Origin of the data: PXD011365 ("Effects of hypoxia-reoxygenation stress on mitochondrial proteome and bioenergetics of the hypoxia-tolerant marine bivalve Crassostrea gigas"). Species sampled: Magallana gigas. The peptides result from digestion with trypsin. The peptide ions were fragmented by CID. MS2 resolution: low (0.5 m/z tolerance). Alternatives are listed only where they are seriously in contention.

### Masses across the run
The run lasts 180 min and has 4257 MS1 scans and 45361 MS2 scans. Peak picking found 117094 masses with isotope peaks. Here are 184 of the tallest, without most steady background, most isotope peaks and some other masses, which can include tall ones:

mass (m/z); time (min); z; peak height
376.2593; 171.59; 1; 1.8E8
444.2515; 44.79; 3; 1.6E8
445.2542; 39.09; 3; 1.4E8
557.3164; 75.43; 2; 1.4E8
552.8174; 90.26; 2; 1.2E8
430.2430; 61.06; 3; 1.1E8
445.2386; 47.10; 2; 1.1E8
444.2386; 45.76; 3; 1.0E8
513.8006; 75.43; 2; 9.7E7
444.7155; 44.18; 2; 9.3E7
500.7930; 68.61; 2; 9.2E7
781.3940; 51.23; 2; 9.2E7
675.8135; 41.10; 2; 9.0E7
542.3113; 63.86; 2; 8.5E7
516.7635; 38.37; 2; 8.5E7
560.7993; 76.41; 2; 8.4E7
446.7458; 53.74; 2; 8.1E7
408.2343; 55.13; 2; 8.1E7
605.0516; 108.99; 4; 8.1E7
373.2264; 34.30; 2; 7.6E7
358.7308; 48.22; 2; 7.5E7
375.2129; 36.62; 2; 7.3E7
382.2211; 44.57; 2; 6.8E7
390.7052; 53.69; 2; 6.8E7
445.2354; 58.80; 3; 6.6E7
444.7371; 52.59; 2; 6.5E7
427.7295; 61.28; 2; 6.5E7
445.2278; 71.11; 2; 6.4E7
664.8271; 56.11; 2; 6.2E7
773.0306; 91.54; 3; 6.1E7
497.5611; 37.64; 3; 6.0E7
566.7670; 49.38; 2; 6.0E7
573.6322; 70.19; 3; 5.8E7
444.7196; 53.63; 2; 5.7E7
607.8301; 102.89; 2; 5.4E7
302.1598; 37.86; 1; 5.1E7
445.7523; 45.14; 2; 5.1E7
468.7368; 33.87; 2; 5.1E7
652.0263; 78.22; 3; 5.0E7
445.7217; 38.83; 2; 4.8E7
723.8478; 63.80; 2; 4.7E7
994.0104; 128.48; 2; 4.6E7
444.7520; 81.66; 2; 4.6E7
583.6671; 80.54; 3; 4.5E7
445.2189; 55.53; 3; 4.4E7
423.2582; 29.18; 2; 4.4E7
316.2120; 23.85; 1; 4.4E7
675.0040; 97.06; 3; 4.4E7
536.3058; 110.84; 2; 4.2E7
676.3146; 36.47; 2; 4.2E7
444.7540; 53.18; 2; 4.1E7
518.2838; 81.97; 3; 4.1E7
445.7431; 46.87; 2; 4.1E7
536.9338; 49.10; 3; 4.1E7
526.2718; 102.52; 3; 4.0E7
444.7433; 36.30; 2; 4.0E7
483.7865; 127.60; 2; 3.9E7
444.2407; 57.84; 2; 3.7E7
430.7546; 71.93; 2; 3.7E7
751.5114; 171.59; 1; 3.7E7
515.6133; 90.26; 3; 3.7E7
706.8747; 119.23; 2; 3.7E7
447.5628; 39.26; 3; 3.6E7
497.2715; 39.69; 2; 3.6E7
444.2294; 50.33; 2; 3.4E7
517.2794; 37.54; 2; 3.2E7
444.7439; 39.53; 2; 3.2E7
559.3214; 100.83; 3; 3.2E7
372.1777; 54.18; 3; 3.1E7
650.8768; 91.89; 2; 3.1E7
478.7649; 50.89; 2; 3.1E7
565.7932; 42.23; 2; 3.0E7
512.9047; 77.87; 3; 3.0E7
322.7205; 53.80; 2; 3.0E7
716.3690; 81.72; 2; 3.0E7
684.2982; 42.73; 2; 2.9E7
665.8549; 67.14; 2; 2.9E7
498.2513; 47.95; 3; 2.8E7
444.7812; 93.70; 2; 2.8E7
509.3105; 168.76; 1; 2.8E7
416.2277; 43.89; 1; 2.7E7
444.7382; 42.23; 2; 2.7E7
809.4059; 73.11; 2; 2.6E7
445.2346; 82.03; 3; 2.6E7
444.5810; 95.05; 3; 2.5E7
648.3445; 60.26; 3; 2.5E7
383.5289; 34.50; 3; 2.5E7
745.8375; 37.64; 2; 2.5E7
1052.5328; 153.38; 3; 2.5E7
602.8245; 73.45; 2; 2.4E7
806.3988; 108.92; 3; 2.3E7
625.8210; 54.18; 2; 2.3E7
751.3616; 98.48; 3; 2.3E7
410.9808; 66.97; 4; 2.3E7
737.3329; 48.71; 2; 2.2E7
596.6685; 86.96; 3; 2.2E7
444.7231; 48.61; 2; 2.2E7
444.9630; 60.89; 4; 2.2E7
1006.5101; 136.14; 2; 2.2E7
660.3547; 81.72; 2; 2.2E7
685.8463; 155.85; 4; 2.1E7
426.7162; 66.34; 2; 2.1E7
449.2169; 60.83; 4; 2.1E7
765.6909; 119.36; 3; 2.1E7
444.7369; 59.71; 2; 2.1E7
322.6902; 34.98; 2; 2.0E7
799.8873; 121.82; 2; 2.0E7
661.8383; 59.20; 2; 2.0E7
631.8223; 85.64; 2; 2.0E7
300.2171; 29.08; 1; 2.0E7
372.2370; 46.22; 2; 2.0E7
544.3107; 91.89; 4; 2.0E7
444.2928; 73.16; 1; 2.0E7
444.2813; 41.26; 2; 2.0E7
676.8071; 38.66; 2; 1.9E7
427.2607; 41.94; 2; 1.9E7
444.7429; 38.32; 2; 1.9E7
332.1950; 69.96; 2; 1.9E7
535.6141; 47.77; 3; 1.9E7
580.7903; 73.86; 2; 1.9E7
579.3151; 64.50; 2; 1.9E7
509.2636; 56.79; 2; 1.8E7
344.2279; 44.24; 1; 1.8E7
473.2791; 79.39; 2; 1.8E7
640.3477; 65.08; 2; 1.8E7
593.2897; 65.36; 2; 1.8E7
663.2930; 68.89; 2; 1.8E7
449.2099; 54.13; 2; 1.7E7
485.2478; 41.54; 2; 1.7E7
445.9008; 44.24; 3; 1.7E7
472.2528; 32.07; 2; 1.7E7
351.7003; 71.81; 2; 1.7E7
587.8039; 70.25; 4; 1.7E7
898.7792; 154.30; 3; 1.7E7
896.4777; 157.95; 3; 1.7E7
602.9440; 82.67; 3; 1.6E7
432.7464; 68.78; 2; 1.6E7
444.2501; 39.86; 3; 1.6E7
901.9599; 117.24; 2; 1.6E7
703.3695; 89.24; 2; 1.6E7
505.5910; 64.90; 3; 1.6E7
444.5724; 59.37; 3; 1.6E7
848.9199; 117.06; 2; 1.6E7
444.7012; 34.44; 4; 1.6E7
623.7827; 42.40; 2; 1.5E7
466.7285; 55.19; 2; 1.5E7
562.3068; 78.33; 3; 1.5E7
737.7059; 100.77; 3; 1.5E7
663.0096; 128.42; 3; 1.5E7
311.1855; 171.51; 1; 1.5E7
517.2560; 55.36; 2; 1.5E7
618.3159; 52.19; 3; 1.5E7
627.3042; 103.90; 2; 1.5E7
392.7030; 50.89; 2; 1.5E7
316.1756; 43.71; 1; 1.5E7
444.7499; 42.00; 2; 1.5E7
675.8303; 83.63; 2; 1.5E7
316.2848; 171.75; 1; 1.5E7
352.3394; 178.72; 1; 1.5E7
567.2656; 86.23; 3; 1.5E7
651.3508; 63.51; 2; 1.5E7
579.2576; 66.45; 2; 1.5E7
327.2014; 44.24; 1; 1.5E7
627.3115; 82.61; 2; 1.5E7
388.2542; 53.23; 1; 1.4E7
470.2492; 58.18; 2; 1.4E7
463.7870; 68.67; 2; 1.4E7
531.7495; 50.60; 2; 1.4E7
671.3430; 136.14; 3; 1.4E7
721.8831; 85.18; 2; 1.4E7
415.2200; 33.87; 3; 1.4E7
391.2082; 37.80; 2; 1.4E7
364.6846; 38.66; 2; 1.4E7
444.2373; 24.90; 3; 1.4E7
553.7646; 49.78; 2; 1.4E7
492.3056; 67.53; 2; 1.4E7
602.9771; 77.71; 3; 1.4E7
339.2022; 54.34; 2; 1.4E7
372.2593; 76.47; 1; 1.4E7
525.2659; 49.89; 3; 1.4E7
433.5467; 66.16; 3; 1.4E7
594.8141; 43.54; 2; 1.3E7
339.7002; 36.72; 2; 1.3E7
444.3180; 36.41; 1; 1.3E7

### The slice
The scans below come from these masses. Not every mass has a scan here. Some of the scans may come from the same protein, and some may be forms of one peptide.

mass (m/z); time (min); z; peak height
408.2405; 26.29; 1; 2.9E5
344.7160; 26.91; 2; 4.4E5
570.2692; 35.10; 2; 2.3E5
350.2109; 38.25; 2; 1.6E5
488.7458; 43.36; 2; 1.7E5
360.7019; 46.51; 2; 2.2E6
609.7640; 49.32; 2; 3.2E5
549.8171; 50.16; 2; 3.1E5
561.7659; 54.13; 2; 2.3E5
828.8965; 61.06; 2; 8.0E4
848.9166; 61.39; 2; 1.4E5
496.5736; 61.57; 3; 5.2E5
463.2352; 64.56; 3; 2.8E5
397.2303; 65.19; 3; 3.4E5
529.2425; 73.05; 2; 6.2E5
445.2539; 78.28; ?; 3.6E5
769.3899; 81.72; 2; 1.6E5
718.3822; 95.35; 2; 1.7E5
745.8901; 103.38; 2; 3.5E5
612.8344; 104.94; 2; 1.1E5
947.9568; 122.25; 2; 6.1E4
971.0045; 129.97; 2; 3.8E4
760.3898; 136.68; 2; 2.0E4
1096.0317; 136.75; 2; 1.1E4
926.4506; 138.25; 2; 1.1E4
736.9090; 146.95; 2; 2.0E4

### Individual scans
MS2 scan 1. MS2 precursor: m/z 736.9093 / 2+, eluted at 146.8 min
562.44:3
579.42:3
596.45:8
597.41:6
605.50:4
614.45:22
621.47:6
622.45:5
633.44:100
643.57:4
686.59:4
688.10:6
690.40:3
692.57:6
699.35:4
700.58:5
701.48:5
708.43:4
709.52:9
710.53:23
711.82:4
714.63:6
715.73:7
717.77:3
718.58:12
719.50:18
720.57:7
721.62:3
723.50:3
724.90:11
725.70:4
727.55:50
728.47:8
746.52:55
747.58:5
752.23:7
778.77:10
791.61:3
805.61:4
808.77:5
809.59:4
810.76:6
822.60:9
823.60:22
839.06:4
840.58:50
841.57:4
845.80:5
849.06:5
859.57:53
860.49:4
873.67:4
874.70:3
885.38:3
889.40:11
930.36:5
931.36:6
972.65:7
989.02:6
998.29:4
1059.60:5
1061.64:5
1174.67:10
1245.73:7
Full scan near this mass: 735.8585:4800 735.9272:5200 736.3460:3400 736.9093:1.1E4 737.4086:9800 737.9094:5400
Leading candidate: NLADSLIIPFDVR
Estimated probability: 0.99
Protein: a variant or close relative of glutamate carboxypeptidase II (A0A8W8I1X3, Magallana gigas)
Matched peaks: 633.44 (y_5), 746.52 (y_6), 859.57 (y_7), 972.65 (y_8), 1174.67 (y_10), 1245.73 (y_11), 614.45 (b_6), 727.55 (b_7), 840.58 (b_8), 596.45 (b_6-H2O), 709.52 (b_7-H2O), 710.53 (b_7-NH3), 822.60 (b_8-H2O), 823.60 (b_8-NH3), 747.58 (y_6 iso1), 860.49 (y_7 iso1)

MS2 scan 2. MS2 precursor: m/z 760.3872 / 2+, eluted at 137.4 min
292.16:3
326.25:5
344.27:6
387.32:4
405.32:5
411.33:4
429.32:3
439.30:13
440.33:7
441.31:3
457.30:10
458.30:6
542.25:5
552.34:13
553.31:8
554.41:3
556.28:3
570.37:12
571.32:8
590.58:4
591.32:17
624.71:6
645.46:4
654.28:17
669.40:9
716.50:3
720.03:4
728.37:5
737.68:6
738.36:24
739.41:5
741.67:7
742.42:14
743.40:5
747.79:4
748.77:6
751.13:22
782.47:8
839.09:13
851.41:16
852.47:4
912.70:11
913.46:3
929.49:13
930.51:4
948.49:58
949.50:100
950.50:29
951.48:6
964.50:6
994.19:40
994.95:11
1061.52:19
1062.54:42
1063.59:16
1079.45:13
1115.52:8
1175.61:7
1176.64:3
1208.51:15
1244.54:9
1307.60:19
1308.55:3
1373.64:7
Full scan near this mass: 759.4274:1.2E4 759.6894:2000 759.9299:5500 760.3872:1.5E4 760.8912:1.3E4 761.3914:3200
Leading candidate: VIVEDLLM[Oxidation]WEEK
Estimated probability: 0.99
Protein: Uncharacterized protein (CGI_10018739, K1QML4, Magallana gigas)
Matched peaks: 405.32 (y_3), 591.32 (y_4), 738.36 (y_5), 851.41 (y_6), 964.50 (y_7), 1079.45 (y_8), 1208.51 (y_9), 1307.60 (y_10), 654.28 (y_10(2+)), 441.31 (b_4), 556.28 (b_5), 669.40 (b_6), 782.47 (b_7), 929.49 (b_8), 1115.52 (b_9), 1244.54 (b_10), 1373.64 (b_11), 1061.52 (y_8-H2O), 1062.54 (y_8-NH3), 739.41 (y_5 iso1), 852.47 (y_6 iso1), 930.51 (b_8 iso1), 1063.59 (y_8-NH3 iso1), 1308.55 (y_10 iso1)

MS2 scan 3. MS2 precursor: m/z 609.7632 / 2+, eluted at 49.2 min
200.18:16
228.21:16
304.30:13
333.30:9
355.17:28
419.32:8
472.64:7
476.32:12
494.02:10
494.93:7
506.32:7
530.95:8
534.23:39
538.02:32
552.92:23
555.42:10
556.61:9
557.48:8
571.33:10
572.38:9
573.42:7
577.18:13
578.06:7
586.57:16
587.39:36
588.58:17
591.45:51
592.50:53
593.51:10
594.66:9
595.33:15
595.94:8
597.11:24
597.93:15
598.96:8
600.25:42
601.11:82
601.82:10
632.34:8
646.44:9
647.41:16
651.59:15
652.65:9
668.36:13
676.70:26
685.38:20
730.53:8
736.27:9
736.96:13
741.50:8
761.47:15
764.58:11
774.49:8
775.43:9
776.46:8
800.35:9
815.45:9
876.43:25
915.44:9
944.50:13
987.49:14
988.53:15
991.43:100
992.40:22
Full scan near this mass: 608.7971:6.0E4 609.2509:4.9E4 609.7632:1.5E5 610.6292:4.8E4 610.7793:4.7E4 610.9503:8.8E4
Leading candidate: NLDDNIDDER
Estimated probability: 0.99
Protein: Polyadenylate-binding protein (CGI_10021647, K1RJH5, Magallana gigas)
Matched peaks: 304.30 (y_2), 419.32 (y_3), 534.23 (y_4), 647.41 (y_5), 761.47 (y_6), 876.43 (y_7), 991.43 (y_8), 552.92 (y_9(2+)), 228.21 (b_2), 685.38 (b_6), 800.35 (b_7), 915.44 (b_8), 668.36 (b_6-NH3), 200.18 (a_2), 601.11 (precursor-H2O(2+)), 992.40 (y_8 iso1)

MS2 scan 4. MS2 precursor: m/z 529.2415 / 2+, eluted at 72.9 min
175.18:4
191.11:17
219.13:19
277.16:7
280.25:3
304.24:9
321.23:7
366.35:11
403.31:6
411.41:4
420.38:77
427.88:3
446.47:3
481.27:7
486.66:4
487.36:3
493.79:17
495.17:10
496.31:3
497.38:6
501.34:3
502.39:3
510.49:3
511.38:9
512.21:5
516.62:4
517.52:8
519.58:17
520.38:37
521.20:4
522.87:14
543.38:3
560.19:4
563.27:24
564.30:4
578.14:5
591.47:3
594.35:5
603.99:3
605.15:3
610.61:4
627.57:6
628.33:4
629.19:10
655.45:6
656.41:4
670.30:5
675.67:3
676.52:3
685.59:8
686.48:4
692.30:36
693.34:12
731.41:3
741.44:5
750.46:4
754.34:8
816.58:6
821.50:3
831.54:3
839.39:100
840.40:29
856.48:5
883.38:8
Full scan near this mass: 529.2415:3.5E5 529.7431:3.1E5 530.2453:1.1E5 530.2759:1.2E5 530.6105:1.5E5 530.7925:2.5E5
Leading candidate: AFFEC[Carbamidomethyl]VER
Estimated probability: 0.99
Protein: Coiled-coil-helix-coiled-coil-helix domain-containing protein 3, mitochondrial (A0A8W8MPJ6, Magallana gigas)
Matched peaks: 175.18 (y_1), 304.24 (y_2), 403.31 (y_3), 563.27 (y_4), 692.30 (y_5), 839.39 (y_6), 420.38 (y_6(2+)), 493.79 (y_7(2+)), 219.13 (b_2), 366.35 (b_3), 495.17 (b_4), 754.34 (b_6), 883.38 (b_7), 191.11 (a_2), 520.38 (precursor-H2O(2+)), 496.31 (b_4 iso1), 564.30 (y_4 iso1), 693.34 (y_5 iso1), 840.40 (y_6 iso1)

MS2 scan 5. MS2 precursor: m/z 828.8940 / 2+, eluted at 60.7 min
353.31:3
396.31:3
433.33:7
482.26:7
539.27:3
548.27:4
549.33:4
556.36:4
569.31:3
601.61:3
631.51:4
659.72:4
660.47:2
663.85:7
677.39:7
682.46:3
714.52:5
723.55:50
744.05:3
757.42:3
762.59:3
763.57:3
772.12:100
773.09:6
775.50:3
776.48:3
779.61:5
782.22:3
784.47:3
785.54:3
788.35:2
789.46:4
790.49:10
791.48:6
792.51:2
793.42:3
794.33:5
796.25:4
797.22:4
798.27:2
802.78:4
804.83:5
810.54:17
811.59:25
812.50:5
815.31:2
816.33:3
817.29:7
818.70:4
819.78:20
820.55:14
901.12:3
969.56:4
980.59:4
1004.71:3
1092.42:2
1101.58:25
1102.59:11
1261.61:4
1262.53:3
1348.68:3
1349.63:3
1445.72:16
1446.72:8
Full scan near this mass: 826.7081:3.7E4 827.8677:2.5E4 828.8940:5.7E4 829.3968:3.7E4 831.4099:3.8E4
Leading candidate: NPPSC[Carbamidomethyl]PTLLEDSAQK
Estimated probability: 0.90
Protein: Large ribosomal subunit protein uL3m (A0A8W8JX40, Magallana gigas)
Matched peaks: 433.33 (y_4), 548.27 (y_5), 677.39 (y_6), 790.49 (y_7), 1004.71 (y_9), 1101.58 (y_10), 1261.61 (y_11), 631.51 (y_11(2+)), 1348.68 (y_12), 1445.72 (y_13), 723.55 (y_13(2+)), 772.12 (y_14(2+)), 396.31 (b_4), 556.36 (b_5), 980.59 (b_9), 539.27 (b_5-NH3), 819.78 (precursor-H2O(2+)), 791.48 (y_7 iso1), 1102.59 (y_10 iso1), 1262.53 (y_11 iso1), 1349.63 (y_12 iso1), 1446.72 (y_13 iso1)

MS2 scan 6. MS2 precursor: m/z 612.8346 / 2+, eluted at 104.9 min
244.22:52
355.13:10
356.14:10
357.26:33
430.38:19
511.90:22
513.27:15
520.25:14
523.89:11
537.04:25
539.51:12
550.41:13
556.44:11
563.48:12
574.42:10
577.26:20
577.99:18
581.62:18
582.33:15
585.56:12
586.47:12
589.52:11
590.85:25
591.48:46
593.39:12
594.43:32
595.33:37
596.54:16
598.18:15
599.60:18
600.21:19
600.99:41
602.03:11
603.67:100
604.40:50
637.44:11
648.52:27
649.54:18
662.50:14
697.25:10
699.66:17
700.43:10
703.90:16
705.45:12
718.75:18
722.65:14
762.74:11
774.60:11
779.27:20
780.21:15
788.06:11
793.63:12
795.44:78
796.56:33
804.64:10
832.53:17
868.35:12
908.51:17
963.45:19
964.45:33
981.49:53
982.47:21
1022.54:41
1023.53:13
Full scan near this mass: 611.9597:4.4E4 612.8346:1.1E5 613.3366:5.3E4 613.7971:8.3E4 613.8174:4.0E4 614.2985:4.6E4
Leading candidate: TTNLFQYIPK
Estimated probability: 0.99
Protein: poly(ADP-ribose) glycohydrolase (A0A8W8MIN1, Magallana gigas)
Matched peaks: 244.22 (y_2), 357.26 (y_3), 520.25 (y_4), 795.44 (y_6), 908.51 (y_7), 1022.54 (y_8), 511.90 (y_8(2+)), 430.38 (b_4), 577.26 (b_5), 705.45 (b_6), 868.35 (b_7), 981.49 (b_8), 963.45 (b_8-H2O), 964.45 (b_8-NH3), 603.67 (precursor-H2O(2+)), 796.56 (y_6 iso1), 982.47 (b_8 iso1), 1023.53 (y_8 iso1)

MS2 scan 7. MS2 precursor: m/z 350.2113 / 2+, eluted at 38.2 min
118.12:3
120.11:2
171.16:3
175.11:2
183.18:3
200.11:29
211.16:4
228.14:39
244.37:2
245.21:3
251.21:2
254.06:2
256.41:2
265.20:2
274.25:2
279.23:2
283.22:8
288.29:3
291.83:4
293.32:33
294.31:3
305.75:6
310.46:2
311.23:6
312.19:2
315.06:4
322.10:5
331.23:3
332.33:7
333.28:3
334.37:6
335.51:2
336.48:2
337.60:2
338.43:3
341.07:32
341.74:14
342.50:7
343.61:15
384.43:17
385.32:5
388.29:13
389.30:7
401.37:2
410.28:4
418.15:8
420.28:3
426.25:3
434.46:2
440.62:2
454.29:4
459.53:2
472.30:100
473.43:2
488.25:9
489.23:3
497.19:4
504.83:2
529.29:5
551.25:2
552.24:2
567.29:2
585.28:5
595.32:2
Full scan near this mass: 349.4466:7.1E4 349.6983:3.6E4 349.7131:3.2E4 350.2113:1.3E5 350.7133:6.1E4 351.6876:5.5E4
Leading candidate: unidentified

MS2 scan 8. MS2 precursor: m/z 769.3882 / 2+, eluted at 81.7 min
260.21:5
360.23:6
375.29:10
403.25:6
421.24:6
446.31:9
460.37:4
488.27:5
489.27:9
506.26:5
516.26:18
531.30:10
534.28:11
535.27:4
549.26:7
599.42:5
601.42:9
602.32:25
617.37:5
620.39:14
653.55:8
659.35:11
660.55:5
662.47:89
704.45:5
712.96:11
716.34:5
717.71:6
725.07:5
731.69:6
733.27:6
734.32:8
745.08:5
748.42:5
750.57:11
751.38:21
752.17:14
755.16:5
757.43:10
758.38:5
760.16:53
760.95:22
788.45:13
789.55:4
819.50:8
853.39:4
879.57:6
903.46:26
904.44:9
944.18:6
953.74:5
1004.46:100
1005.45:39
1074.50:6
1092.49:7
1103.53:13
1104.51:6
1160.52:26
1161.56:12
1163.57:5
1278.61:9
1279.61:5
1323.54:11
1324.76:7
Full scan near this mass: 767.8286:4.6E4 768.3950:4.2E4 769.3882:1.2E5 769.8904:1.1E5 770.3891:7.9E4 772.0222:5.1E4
Leading candidate: LTYGVTDENVADLK
Estimated probability: 0.99
Protein: Large ribosomal subunit protein uL3m (A0A8W8JX40, Magallana gigas)
Matched peaks: 260.21 (y_2), 375.29 (y_3), 446.31 (y_4), 659.35 (y_6), 788.45 (y_7), 903.46 (y_8), 1004.46 (y_9), 1103.53 (y_10), 1160.52 (y_11), 1323.54 (y_12), 662.47 (y_12(2+)), 712.96 (y_13(2+)), 534.28 (b_5), 1092.49 (b_10), 1163.57 (b_11), 1278.61 (b_12), 653.55 (y_12-H2O(2+)), 360.23 (b_3-H2O), 516.26 (b_5-H2O), 617.37 (b_6-H2O), 1074.50 (b_10-H2O), 506.26 (a_5), 760.16 (precursor-H2O(2+)), 535.27 (b_5 iso1), 660.55 (y_6 iso1), 789.55 (y_7 iso1), 904.44 (y_8 iso1), 1005.45 (y_9 iso1), 1104.51 (y_10 iso1), 1161.56 (y_11 iso1), 1279.61 (b_12 iso1)

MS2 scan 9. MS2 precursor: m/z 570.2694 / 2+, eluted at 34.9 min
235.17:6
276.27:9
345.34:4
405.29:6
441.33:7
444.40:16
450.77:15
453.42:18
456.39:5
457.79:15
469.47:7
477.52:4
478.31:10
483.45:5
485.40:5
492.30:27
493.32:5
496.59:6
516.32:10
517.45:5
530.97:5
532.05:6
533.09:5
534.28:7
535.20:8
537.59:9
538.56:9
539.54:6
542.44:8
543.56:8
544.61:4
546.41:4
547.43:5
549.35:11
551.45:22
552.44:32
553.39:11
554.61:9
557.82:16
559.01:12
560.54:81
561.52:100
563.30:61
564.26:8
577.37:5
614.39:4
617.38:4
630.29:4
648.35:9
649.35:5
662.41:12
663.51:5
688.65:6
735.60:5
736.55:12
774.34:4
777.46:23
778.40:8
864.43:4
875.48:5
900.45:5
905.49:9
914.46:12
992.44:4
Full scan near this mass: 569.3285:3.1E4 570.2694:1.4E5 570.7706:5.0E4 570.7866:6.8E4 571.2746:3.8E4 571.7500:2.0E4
Leading candidate: FSQDVASETR
Estimated probability: 0.99
Protein: Zinc transporter ZIP13 (A0A8W8ISG8, Magallana gigas)
Matched peaks: 276.27 (y_2), 405.29 (y_3), 492.30 (y_4), 563.30 (y_5), 662.41 (y_6), 777.46 (y_7), 905.49 (y_8), 453.42 (y_8(2+)), 992.44 (y_9), 235.17 (b_2), 478.31 (b_4), 577.37 (b_5), 648.35 (b_6), 864.43 (b_8), 444.40 (y_8-H2O(2+)), 345.34 (b_3-H2O), 630.29 (b_6-H2O), 549.35 (a_5), 561.52 (precursor-H2O(2+)), 493.32 (y_4 iso1), 564.26 (y_5 iso1), 649.35 (b_6 iso1), 663.51 (y_6 iso1), 778.40 (y_7 iso1)

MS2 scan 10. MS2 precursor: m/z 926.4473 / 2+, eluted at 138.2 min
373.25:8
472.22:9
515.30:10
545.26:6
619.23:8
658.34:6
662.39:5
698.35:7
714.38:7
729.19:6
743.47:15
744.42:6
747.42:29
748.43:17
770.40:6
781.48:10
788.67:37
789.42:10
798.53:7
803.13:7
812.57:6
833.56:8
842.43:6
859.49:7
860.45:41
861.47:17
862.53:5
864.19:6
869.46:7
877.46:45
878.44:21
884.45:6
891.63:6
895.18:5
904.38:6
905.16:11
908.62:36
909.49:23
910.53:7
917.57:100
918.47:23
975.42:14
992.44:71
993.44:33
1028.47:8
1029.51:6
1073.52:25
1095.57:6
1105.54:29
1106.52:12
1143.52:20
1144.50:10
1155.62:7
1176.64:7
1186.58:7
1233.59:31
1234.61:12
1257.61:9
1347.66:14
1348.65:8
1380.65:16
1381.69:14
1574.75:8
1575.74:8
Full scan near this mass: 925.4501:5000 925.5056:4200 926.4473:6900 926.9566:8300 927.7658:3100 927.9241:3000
Leading candidate: DAWVFGAIDPSSGTAVMK
Estimated probability: 0.99
Protein: glutamate carboxypeptidase II (A0A8W8I1X3, Magallana gigas)
Matched peaks: 877.46 (y_9), 992.44 (y_10), 1105.54 (y_11), 1176.64 (y_12), 1233.59 (y_13), 1380.65 (y_14), 833.56 (y_16(2+)), 373.25 (b_3), 472.22 (b_4), 619.23 (b_5), 747.42 (b_7), 860.45 (b_8), 975.42 (b_9), 1574.75 (b_16), 859.49 (y_9-H2O), 658.34 (b_6-H2O), 729.19 (b_7-H2O), 842.43 (b_8-H2O), 917.57 (precursor-H2O(2+)), 748.43 (b_7 iso1), 861.47 (b_8 iso1), 878.44 (y_9 iso1), 993.44 (y_10 iso1), 1106.52 (y_11 iso1), 1234.61 (y_13 iso1), 1381.69 (y_14 iso1), 1575.74 (b_16 iso1)

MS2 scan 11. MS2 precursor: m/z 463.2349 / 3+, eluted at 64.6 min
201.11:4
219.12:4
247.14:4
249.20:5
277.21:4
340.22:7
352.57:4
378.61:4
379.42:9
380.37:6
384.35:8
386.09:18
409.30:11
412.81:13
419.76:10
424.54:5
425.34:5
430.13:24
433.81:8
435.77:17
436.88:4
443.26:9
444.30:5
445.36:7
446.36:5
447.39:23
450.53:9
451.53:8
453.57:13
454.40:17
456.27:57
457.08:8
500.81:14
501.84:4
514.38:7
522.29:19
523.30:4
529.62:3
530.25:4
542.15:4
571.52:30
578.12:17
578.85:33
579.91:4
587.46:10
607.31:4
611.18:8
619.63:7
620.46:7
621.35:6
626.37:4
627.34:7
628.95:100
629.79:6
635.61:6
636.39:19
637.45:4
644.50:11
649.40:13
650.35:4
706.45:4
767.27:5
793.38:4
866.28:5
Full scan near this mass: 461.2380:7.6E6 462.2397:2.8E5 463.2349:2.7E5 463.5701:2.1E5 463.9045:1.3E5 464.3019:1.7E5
Leading candidate: MDNKYDVIYVK
Estimated probability: 0.99
Protein: Large ribosomal subunit protein uL3m (A0A8W8JX40, Magallana gigas)
Matched peaks: 409.30 (y_3), 522.29 (y_4), 450.53 (y_7(2+)), 514.38 (y_8(2+)), 571.52 (y_9(2+)), 628.95 (y_10(2+)), 419.76 (y_10(3+)), 247.14 (b_2), 767.27 (b_6), 384.35 (b_6(2+)), 866.28 (b_7), 433.81 (b_7(2+)), 219.12 (a_2), 523.30 (y_4 iso1)

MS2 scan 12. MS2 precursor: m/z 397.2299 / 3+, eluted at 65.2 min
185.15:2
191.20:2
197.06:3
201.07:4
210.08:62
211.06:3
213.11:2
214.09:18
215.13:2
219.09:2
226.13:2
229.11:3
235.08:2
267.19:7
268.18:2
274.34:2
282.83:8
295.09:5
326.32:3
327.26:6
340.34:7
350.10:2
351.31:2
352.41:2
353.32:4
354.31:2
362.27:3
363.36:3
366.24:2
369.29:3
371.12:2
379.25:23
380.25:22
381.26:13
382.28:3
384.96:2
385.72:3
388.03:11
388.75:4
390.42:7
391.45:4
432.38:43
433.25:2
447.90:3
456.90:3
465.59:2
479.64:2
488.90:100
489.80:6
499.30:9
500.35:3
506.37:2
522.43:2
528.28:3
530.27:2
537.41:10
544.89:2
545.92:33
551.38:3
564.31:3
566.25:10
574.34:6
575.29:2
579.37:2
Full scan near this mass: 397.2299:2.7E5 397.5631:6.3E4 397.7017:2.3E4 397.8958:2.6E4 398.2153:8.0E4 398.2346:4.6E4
Leading candidate: VNLALDNFKR
Estimated probability: 0.80
Protein: Poly [ADP-ribose] polymerase (A0A8W8MAC8, Magallana gigas), if the peptide is right
Matched peaks: 564.31 (y_4), 432.38 (y_7(2+)), 488.90 (y_8(2+)), 545.92 (y_9(2+)), 214.09 (b_2), 327.26 (b_3), 499.30 (b_9-H2O(2+))

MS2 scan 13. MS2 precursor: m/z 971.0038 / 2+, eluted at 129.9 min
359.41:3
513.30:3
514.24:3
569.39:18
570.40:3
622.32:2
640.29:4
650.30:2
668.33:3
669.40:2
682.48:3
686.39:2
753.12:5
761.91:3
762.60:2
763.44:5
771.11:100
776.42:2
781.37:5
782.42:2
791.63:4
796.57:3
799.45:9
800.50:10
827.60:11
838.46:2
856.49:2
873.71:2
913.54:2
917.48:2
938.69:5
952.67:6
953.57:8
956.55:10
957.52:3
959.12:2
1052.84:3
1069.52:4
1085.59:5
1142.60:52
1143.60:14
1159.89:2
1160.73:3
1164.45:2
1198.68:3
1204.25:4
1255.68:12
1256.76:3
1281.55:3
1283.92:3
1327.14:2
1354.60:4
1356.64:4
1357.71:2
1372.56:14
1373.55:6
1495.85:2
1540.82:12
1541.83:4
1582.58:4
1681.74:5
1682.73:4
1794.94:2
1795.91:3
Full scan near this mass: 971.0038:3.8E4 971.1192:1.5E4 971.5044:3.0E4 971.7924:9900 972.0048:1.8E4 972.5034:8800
Leading candidate: DGDLPSTLGEC[Carbamidomethyl]NLPIVLK
Estimated probability: 0.99
Protein: Translation initiation factor IF-2, mitochondrial (A0A8W8I1C4, Magallana gigas)
Matched peaks: 569.39 (y_5), 682.48 (y_6), 796.57 (y_7), 956.55 (y_8), 1085.59 (y_9), 1142.60 (y_10), 1255.68 (y_11), 1356.64 (y_12), 1540.82 (y_14), 771.11 (y_14(2+)), 827.60 (y_15(2+)), 913.54 (y_17(2+)), 686.39 (b_7), 799.45 (b_8), 856.49 (b_9), 1372.56 (b_13), 1582.58 (b_15), 1681.74 (b_16), 1794.94 (b_17), 761.91 (y_14-H2O(2+)), 668.33 (b_7-H2O), 781.37 (b_8-H2O), 838.46 (b_9-H2O), 1354.60 (b_13-H2O), 570.40 (y_5 iso1), 782.42 (b_8-H2O iso1), 1143.60 (y_10 iso1), 1256.76 (y_11 iso1), 1357.71 (y_12 iso1), 1373.55 (b_13 iso1), 1541.83 (y_14 iso1), 1682.73 (b_16 iso1), 1795.91 (b_17 iso1)

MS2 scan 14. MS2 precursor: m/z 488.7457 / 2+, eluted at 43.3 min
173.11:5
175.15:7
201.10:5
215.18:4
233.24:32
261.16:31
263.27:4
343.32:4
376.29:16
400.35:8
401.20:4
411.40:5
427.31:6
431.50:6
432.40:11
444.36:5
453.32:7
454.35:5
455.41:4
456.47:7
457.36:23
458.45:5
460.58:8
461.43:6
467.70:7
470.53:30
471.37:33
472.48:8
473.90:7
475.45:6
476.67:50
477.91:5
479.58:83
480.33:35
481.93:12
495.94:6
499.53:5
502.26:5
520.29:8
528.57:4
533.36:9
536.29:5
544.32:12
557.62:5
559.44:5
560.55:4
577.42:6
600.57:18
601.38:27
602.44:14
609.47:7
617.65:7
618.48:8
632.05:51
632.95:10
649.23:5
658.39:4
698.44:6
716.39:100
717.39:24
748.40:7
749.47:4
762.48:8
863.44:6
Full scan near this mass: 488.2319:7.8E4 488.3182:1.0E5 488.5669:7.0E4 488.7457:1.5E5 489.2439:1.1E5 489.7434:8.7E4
Leading candidate: LFDGSGGPAR
Estimated probability: 0.90
Other possibilities: IFDGSGGPAR (0.05)
Protein: a variant or close relative of Uncharacterized protein (CGI_10018739, K1QML4, Magallana gigas)
Matched peaks, assuming the first: 175.15 (y_1), 343.32 (y_3), 400.35 (y_4), 457.36 (y_5), 544.32 (y_6), 601.38 (y_7), 716.39 (y_8), 863.44 (y_9), 432.40 (y_9(2+)), 261.16 (b_2), 376.29 (b_3), 520.29 (b_5), 577.42 (b_6), 698.44 (y_8-H2O), 502.26 (b_5-H2O), 233.24 (a_2), 479.58 (precursor-H2O(2+)), 458.45 (y_5 iso1), 602.44 (y_7 iso1), 717.39 (y_8 iso1)

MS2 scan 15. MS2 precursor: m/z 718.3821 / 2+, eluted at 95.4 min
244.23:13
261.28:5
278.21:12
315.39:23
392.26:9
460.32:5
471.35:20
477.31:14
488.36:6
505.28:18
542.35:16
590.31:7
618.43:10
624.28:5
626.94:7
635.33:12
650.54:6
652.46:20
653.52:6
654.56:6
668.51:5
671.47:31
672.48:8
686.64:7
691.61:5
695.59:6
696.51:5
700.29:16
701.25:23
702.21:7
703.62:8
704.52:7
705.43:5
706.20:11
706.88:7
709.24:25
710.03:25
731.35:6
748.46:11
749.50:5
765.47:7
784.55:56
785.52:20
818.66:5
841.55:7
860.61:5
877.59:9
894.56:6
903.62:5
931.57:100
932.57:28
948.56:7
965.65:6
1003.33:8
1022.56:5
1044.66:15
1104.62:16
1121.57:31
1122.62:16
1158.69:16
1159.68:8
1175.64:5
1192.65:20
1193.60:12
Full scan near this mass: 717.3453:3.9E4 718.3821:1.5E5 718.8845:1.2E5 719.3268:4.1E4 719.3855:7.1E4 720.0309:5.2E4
Leading candidate: YNNLFLEAGVAPK
Estimated probability: 0.99
Protein: Large ribosomal subunit protein uL3m (A0A8W8JX40, Magallana gigas)
Matched peaks: 244.23 (y_2), 315.39 (y_3), 471.35 (y_5), 542.35 (y_6), 671.47 (y_7), 784.55 (y_8), 931.57 (y_9), 1044.66 (y_10), 1158.69 (y_11), 278.21 (b_2), 392.26 (b_3), 505.28 (b_4), 652.46 (b_5), 765.47 (b_6), 894.56 (b_7), 965.65 (b_8), 1022.56 (b_9), 1121.57 (b_10), 1192.65 (b_11), 261.28 (b_2-NH3), 488.36 (b_4-NH3), 635.33 (b_5-NH3), 748.46 (b_6-NH3), 948.56 (b_8-NH3), 1104.62 (b_10-NH3), 1175.64 (b_11-NH3), 477.31 (a_4), 624.28 (a_5), 709.24 (precursor-H2O(2+)), 672.48 (y_7 iso1), 749.50 (b_6-NH3 iso1), 785.52 (y_8 iso1), 932.57 (y_9 iso1), 1122.62 (b_10 iso1), 1159.68 (y_11 iso1), 1193.60 (b_11 iso1)

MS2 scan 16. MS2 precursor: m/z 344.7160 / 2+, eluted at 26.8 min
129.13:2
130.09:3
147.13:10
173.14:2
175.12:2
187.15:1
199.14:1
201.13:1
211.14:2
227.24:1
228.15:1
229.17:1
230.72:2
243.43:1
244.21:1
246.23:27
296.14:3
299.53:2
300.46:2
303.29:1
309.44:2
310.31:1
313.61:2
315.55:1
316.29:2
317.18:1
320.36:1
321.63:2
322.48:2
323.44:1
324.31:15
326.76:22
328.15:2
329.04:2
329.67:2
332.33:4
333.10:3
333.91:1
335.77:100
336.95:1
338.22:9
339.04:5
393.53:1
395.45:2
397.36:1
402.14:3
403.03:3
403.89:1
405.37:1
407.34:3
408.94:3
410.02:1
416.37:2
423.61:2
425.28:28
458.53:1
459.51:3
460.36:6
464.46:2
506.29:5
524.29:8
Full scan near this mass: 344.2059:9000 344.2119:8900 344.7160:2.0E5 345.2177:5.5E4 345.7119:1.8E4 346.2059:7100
Leading candidate: no confident match

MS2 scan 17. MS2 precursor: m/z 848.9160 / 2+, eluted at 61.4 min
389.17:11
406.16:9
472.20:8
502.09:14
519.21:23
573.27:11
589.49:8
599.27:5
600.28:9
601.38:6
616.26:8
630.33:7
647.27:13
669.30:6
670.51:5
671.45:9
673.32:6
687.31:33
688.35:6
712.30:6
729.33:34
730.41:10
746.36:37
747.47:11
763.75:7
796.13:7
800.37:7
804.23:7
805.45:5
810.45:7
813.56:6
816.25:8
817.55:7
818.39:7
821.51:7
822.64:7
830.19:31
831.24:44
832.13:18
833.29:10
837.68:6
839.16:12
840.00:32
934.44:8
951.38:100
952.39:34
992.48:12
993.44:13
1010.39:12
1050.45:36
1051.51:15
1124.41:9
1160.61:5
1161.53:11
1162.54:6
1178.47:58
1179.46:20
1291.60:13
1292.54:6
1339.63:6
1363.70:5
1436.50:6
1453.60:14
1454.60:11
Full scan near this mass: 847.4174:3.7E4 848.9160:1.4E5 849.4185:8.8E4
Leading candidate: GNYAIQVTYNTNNPK
Estimated probability: 0.99
Protein: Copper acquisition factor BIM1-like domain-containing protein (A0A8W8MXZ2, Magallana gigas)
Matched peaks: 472.20 (y_4), 573.27 (y_5), 687.31 (y_6), 951.38 (y_8), 1050.45 (y_9), 1178.47 (y_10), 1291.60 (y_11), 406.16 (b_4), 519.21 (b_5), 647.27 (b_6), 746.36 (b_7), 1010.39 (b_9), 1124.41 (b_10), 1339.63 (b_12), 1453.60 (b_13), 669.30 (y_6-H2O), 934.44 (y_8-NH3), 1160.61 (y_10-H2O), 1161.53 (y_10-NH3), 389.17 (b_4-NH3), 502.09 (b_5-NH3), 630.33 (b_6-NH3), 729.33 (b_7-NH3), 992.48 (b_9-H2O), 993.44 (b_9-NH3), 1436.50 (b_13-NH3), 840.00 (precursor-H2O(2+)), 688.35 (y_6 iso1), 730.41 (b_7-NH3 iso1), 747.47 (b_7 iso1), 952.39 (y_8 iso1), 1051.51 (y_9 iso1), 1162.54 (y_10-NH3 iso1), 1179.46 (y_10 iso1), 1292.54 (y_11 iso1), 1454.60 (b_13 iso1)

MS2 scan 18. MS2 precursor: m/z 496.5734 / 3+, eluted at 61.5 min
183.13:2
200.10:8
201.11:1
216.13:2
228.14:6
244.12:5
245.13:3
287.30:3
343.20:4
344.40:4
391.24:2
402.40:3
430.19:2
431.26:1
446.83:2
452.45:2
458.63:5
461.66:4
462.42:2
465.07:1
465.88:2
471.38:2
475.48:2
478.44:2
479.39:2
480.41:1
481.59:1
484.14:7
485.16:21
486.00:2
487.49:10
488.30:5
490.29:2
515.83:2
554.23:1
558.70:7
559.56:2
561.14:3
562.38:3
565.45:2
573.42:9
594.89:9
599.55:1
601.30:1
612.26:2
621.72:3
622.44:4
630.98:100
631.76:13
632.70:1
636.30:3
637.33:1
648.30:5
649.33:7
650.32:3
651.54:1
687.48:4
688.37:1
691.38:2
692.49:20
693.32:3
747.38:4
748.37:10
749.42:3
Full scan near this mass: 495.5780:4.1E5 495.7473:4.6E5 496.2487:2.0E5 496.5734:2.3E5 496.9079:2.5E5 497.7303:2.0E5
Compared with scan 3, the neutral mass is about 269.19 Da heavier. Shared peaks include scan 3's b_2. Shifted by that mass, divided by the ion's charge: scan 3's y_2 to 573.42 (y_4 here), y_9(2+) to 687.48 (y_11(2+) here).
Leading candidate: NLDDNIDDERLR
Estimated probability: 0.99
Protein: Polyadenylate-binding protein (CGI_10021647, K1RJH5, Magallana gigas)
Matched peaks: 573.42 (y_4), 402.40 (y_6(2+)), 515.83 (y_8(2+)), 630.98 (y_10(2+)), 687.48 (y_11(2+)), 228.14 (b_2), 200.10 (a_2)

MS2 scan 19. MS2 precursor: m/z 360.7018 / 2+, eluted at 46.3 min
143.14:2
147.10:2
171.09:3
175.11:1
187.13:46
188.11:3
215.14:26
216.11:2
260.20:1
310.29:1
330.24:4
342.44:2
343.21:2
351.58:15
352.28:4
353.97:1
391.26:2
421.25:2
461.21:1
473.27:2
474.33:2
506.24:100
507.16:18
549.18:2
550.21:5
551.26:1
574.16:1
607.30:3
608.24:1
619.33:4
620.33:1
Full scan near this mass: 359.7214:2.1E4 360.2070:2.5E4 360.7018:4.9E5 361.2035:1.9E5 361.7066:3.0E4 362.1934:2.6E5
Leading candidate: no peptide assigned

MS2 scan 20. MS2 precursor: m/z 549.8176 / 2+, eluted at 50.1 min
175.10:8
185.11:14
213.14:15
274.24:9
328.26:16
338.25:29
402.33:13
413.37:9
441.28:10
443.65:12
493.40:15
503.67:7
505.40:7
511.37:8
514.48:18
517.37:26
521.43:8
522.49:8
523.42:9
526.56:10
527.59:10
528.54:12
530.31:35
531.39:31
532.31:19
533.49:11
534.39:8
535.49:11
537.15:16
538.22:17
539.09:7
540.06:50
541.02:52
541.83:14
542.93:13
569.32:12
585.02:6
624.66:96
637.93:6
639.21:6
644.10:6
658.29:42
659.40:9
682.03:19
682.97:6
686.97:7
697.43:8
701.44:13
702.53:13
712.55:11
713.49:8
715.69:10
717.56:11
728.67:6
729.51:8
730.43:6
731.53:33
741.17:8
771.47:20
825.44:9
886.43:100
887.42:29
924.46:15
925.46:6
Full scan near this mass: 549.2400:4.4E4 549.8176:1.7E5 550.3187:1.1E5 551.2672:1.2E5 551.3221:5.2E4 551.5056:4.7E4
Leading candidate: IVDLQQQVR
Estimated probability: 0.99
Protein: Rab GTPase-activating protein 1 (A0A8W8LJL2, Magallana gigas)
Matched peaks: 175.10 (y_1), 274.24 (y_2), 402.33 (y_3), 530.31 (y_4), 658.29 (y_5), 771.47 (y_6), 886.43 (y_7), 493.40 (y_8(2+)), 213.14 (b_2), 328.26 (b_3), 441.28 (b_4), 569.32 (b_5), 697.43 (b_6), 825.44 (b_7), 924.46 (b_8), 185.11 (a_2), 541.02 (precursor-H2O(2+)), 659.40 (y_5 iso1), 887.42 (y_7 iso1), 925.46 (b_8 iso1)

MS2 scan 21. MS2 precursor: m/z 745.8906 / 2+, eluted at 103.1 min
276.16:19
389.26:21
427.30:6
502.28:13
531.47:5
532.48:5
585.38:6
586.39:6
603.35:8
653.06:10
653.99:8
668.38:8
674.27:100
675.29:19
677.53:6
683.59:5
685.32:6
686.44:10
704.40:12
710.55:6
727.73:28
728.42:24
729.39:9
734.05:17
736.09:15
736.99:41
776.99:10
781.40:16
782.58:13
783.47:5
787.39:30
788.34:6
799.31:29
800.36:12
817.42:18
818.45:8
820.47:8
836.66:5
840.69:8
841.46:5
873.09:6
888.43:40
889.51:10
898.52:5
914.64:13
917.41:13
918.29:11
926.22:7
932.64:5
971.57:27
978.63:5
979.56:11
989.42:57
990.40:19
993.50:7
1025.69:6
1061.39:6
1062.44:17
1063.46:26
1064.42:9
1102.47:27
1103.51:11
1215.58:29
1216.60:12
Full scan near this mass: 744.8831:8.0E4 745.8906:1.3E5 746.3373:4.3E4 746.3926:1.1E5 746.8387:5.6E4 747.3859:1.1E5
Leading candidate: FQLLTTIPDEGEK
Estimated probability: 0.99
Protein: Copper acquisition factor BIM1-like domain-containing protein (A0A8W8MXZ2, Magallana gigas)
Matched peaks: 674.27 (y_6), 787.39 (y_7), 888.43 (y_8), 989.42 (y_9), 1102.47 (y_10), 389.26 (b_3), 502.28 (b_4), 603.35 (b_5), 704.40 (b_6), 817.42 (b_7), 914.64 (b_8), 585.38 (b_5-H2O), 586.39 (b_5-NH3), 686.44 (b_6-H2O), 276.16 (y_2 or b_2), 1215.58 (y_11 or b_11), 736.99 (precursor-H2O(2+)), 675.29 (y_6 iso1), 788.34 (y_7 iso1), 818.45 (b_7 iso1), 889.51 (y_8 iso1), 990.40 (y_9 iso1), 1103.51 (y_10 iso1)

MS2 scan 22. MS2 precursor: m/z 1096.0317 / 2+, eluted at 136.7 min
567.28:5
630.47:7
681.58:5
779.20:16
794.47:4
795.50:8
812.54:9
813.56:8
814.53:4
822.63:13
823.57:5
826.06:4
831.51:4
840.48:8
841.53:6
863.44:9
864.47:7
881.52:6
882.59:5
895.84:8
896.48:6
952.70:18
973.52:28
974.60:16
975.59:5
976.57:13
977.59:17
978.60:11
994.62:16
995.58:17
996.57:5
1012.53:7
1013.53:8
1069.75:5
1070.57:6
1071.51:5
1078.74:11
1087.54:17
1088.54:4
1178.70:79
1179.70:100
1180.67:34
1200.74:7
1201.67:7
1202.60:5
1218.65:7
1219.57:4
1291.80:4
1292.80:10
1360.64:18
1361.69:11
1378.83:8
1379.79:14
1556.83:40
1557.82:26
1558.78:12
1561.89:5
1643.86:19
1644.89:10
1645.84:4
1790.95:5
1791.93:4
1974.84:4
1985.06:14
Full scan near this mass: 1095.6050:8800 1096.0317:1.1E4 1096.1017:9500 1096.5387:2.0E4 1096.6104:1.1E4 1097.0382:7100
Leading candidate: TWIFSPVC[Carbamidomethyl]INPMDNQAVAK
Estimated probability: 0.99
Protein: Poly [ADP-ribose] polymerase (A0A8W8MAC8, Magallana gigas)
Matched peaks: 630.47 (y_6), 1087.54 (y_10), 1360.64 (y_12), 1556.83 (y_14), 779.20 (y_14(2+)), 1643.86 (y_15), 822.63 (y_15(2+)), 1790.95 (y_16), 952.70 (y_17(2+)), 831.51 (b_7), 1218.65 (b_10), 1561.89 (b_13), 1070.57 (y_10-NH3), 973.52 (y_9 or b_8-H2O), 1071.51 (y_10-NH3 iso1), 1088.54 (y_10 iso1), 1219.57 (b_10 iso1), 1361.69 (y_12 iso1), 1557.82 (y_14 iso1), 1644.89 (y_15 iso1), 1791.93 (y_16 iso1)

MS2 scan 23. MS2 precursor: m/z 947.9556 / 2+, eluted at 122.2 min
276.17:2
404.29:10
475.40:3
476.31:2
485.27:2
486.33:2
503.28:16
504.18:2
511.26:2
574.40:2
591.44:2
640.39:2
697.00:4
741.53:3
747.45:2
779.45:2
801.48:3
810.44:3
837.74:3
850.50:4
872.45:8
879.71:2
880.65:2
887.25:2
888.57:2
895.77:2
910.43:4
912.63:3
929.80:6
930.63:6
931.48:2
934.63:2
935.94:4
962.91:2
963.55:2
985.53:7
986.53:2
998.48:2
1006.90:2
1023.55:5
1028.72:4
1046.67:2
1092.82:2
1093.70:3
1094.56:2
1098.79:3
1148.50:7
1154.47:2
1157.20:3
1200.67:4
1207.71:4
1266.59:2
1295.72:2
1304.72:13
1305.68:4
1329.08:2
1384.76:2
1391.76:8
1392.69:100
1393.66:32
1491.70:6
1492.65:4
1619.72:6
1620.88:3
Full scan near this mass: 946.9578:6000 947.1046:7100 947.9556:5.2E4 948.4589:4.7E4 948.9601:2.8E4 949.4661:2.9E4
Leading candidate: FQQVPFYIMTESYGGK
Estimated probability: 0.99
Protein: Carboxypeptidase (A0A8W8LUU7, Magallana gigas)
Matched peaks: 511.26 (y_5), 640.39 (y_6), 741.53 (y_7), 872.45 (y_8), 985.53 (y_9), 1148.50 (y_10), 1392.69 (y_12), 697.00 (y_12(2+)), 1491.70 (y_13), 1619.72 (y_14), 810.44 (y_14(2+)), 276.17 (b_2), 404.29 (b_3), 503.28 (b_4), 910.43 (b_7), 1023.55 (b_8), 1384.76 (b_11), 801.48 (y_14-H2O(2+)), 485.27 (b_4-H2O), 486.33 (b_4-NH3), 475.40 (a_4), 504.18 (b_4 iso1), 986.53 (y_9 iso1), 1393.66 (y_12 iso1), 1492.65 (y_13 iso1), 1620.88 (y_14 iso1)

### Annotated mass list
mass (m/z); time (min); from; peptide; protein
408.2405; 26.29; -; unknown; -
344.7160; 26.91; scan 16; unknown; -
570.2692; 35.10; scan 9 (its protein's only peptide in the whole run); FSQDVASETR; Zinc transporter ZIP13 (A0A8W8ISG8) (rests on one peptide)
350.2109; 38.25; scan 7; unknown; -
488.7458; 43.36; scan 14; LFDGSGGPAR; a variant or close relative of Uncharacterized protein (K1QML4)
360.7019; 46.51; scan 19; unknown; -
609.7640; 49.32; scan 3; NLDDNIDDER; Polyadenylate-binding protein (K1RJH5)
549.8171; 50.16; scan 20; IVDLQQQVR; Rab GTPase-activating protein 1 (A0A8W8LJL2)
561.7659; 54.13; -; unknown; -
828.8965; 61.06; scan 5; NPPSC[Carbamidomethyl]PTLLEDSAQK; Large ribosomal subunit protein uL3m (A0A8W8JX40)
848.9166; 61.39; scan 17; GNYAIQVTYNTNNPK; Copper acquisition factor BIM1-like domain-containing protein (A0A8W8MXZ2)
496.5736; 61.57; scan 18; NLDDNIDDERLR; Polyadenylate-binding protein (K1RJH5)
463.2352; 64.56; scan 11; MDNKYDVIYVK; Large ribosomal subunit protein uL3m (A0A8W8JX40)
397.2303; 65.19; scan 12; VNLALDNFKR (uncertain); Poly [ADP-ribose] polymerase (A0A8W8MAC8), if the peptide is right
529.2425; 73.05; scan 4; AFFEC[Carbamidomethyl]VER; Coiled-coil-helix-coiled-coil-helix domain-containing protein 3, mitochondrial (A0A8W8MPJ6)
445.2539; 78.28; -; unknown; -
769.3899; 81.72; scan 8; LTYGVTDENVADLK; Large ribosomal subunit protein uL3m (A0A8W8JX40)
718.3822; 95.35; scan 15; YNNLFLEAGVAPK; Large ribosomal subunit protein uL3m (A0A8W8JX40)
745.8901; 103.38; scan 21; FQLLTTIPDEGEK; Copper acquisition factor BIM1-like domain-containing protein (A0A8W8MXZ2)
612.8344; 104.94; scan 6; TTNLFQYIPK; poly(ADP-ribose) glycohydrolase (A0A8W8MIN1)
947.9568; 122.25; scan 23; FQQVPFYIMTESYGGK; Carboxypeptidase (A0A8W8LUU7)
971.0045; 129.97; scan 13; DGDLPSTLGEC[Carbamidomethyl]NLPIVLK; Translation initiation factor IF-2, mitochondrial (A0A8W8I1C4)
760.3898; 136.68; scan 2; VIVEDLLM[Oxidation]WEEK; Uncharacterized protein (K1QML4)
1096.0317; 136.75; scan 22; TWIFSPVC[Carbamidomethyl]INPMDNQAVAK; Poly [ADP-ribose] polymerase (A0A8W8MAC8)
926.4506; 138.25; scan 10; DAWVFGAIDPSSGTAVMK; glutamate carboxypeptidase II (A0A8W8I1X3)
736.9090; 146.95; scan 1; NLADSLIIPFDVR; a variant or close relative of glutamate carboxypeptidase II (A0A8W8I1X3)

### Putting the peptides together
- Scans 1 and 10: 2 peptides of glutamate carboxypeptidase II (A0A8W8I1X3, Magallana gigas) or of its close relatives.
- Scans 2 and 14: 2 peptides of Uncharacterized protein (CGI_10018739, K1QML4, Magallana gigas) or of its close relatives.
- Scans 3 and 18: 2 peptides of Polyadenylate-binding protein (CGI_10021647, K1RJH5, Magallana gigas). These scans cover residues 306-317 of its 646 residues.
- Scans 5, 8, 11 and 15: 4 peptides of Large ribosomal subunit protein uL3m (A0A8W8JX40, Magallana gigas). These scans cover residues 54-67, 189-201, 305-315 and 343-357 of its 380 residues.
- Scans 17 and 21: 2 peptides of Copper acquisition factor BIM1-like domain-containing protein (A0A8W8MXZ2, Magallana gigas). These scans cover residues 101-113 and 129-143 of its 159 residues.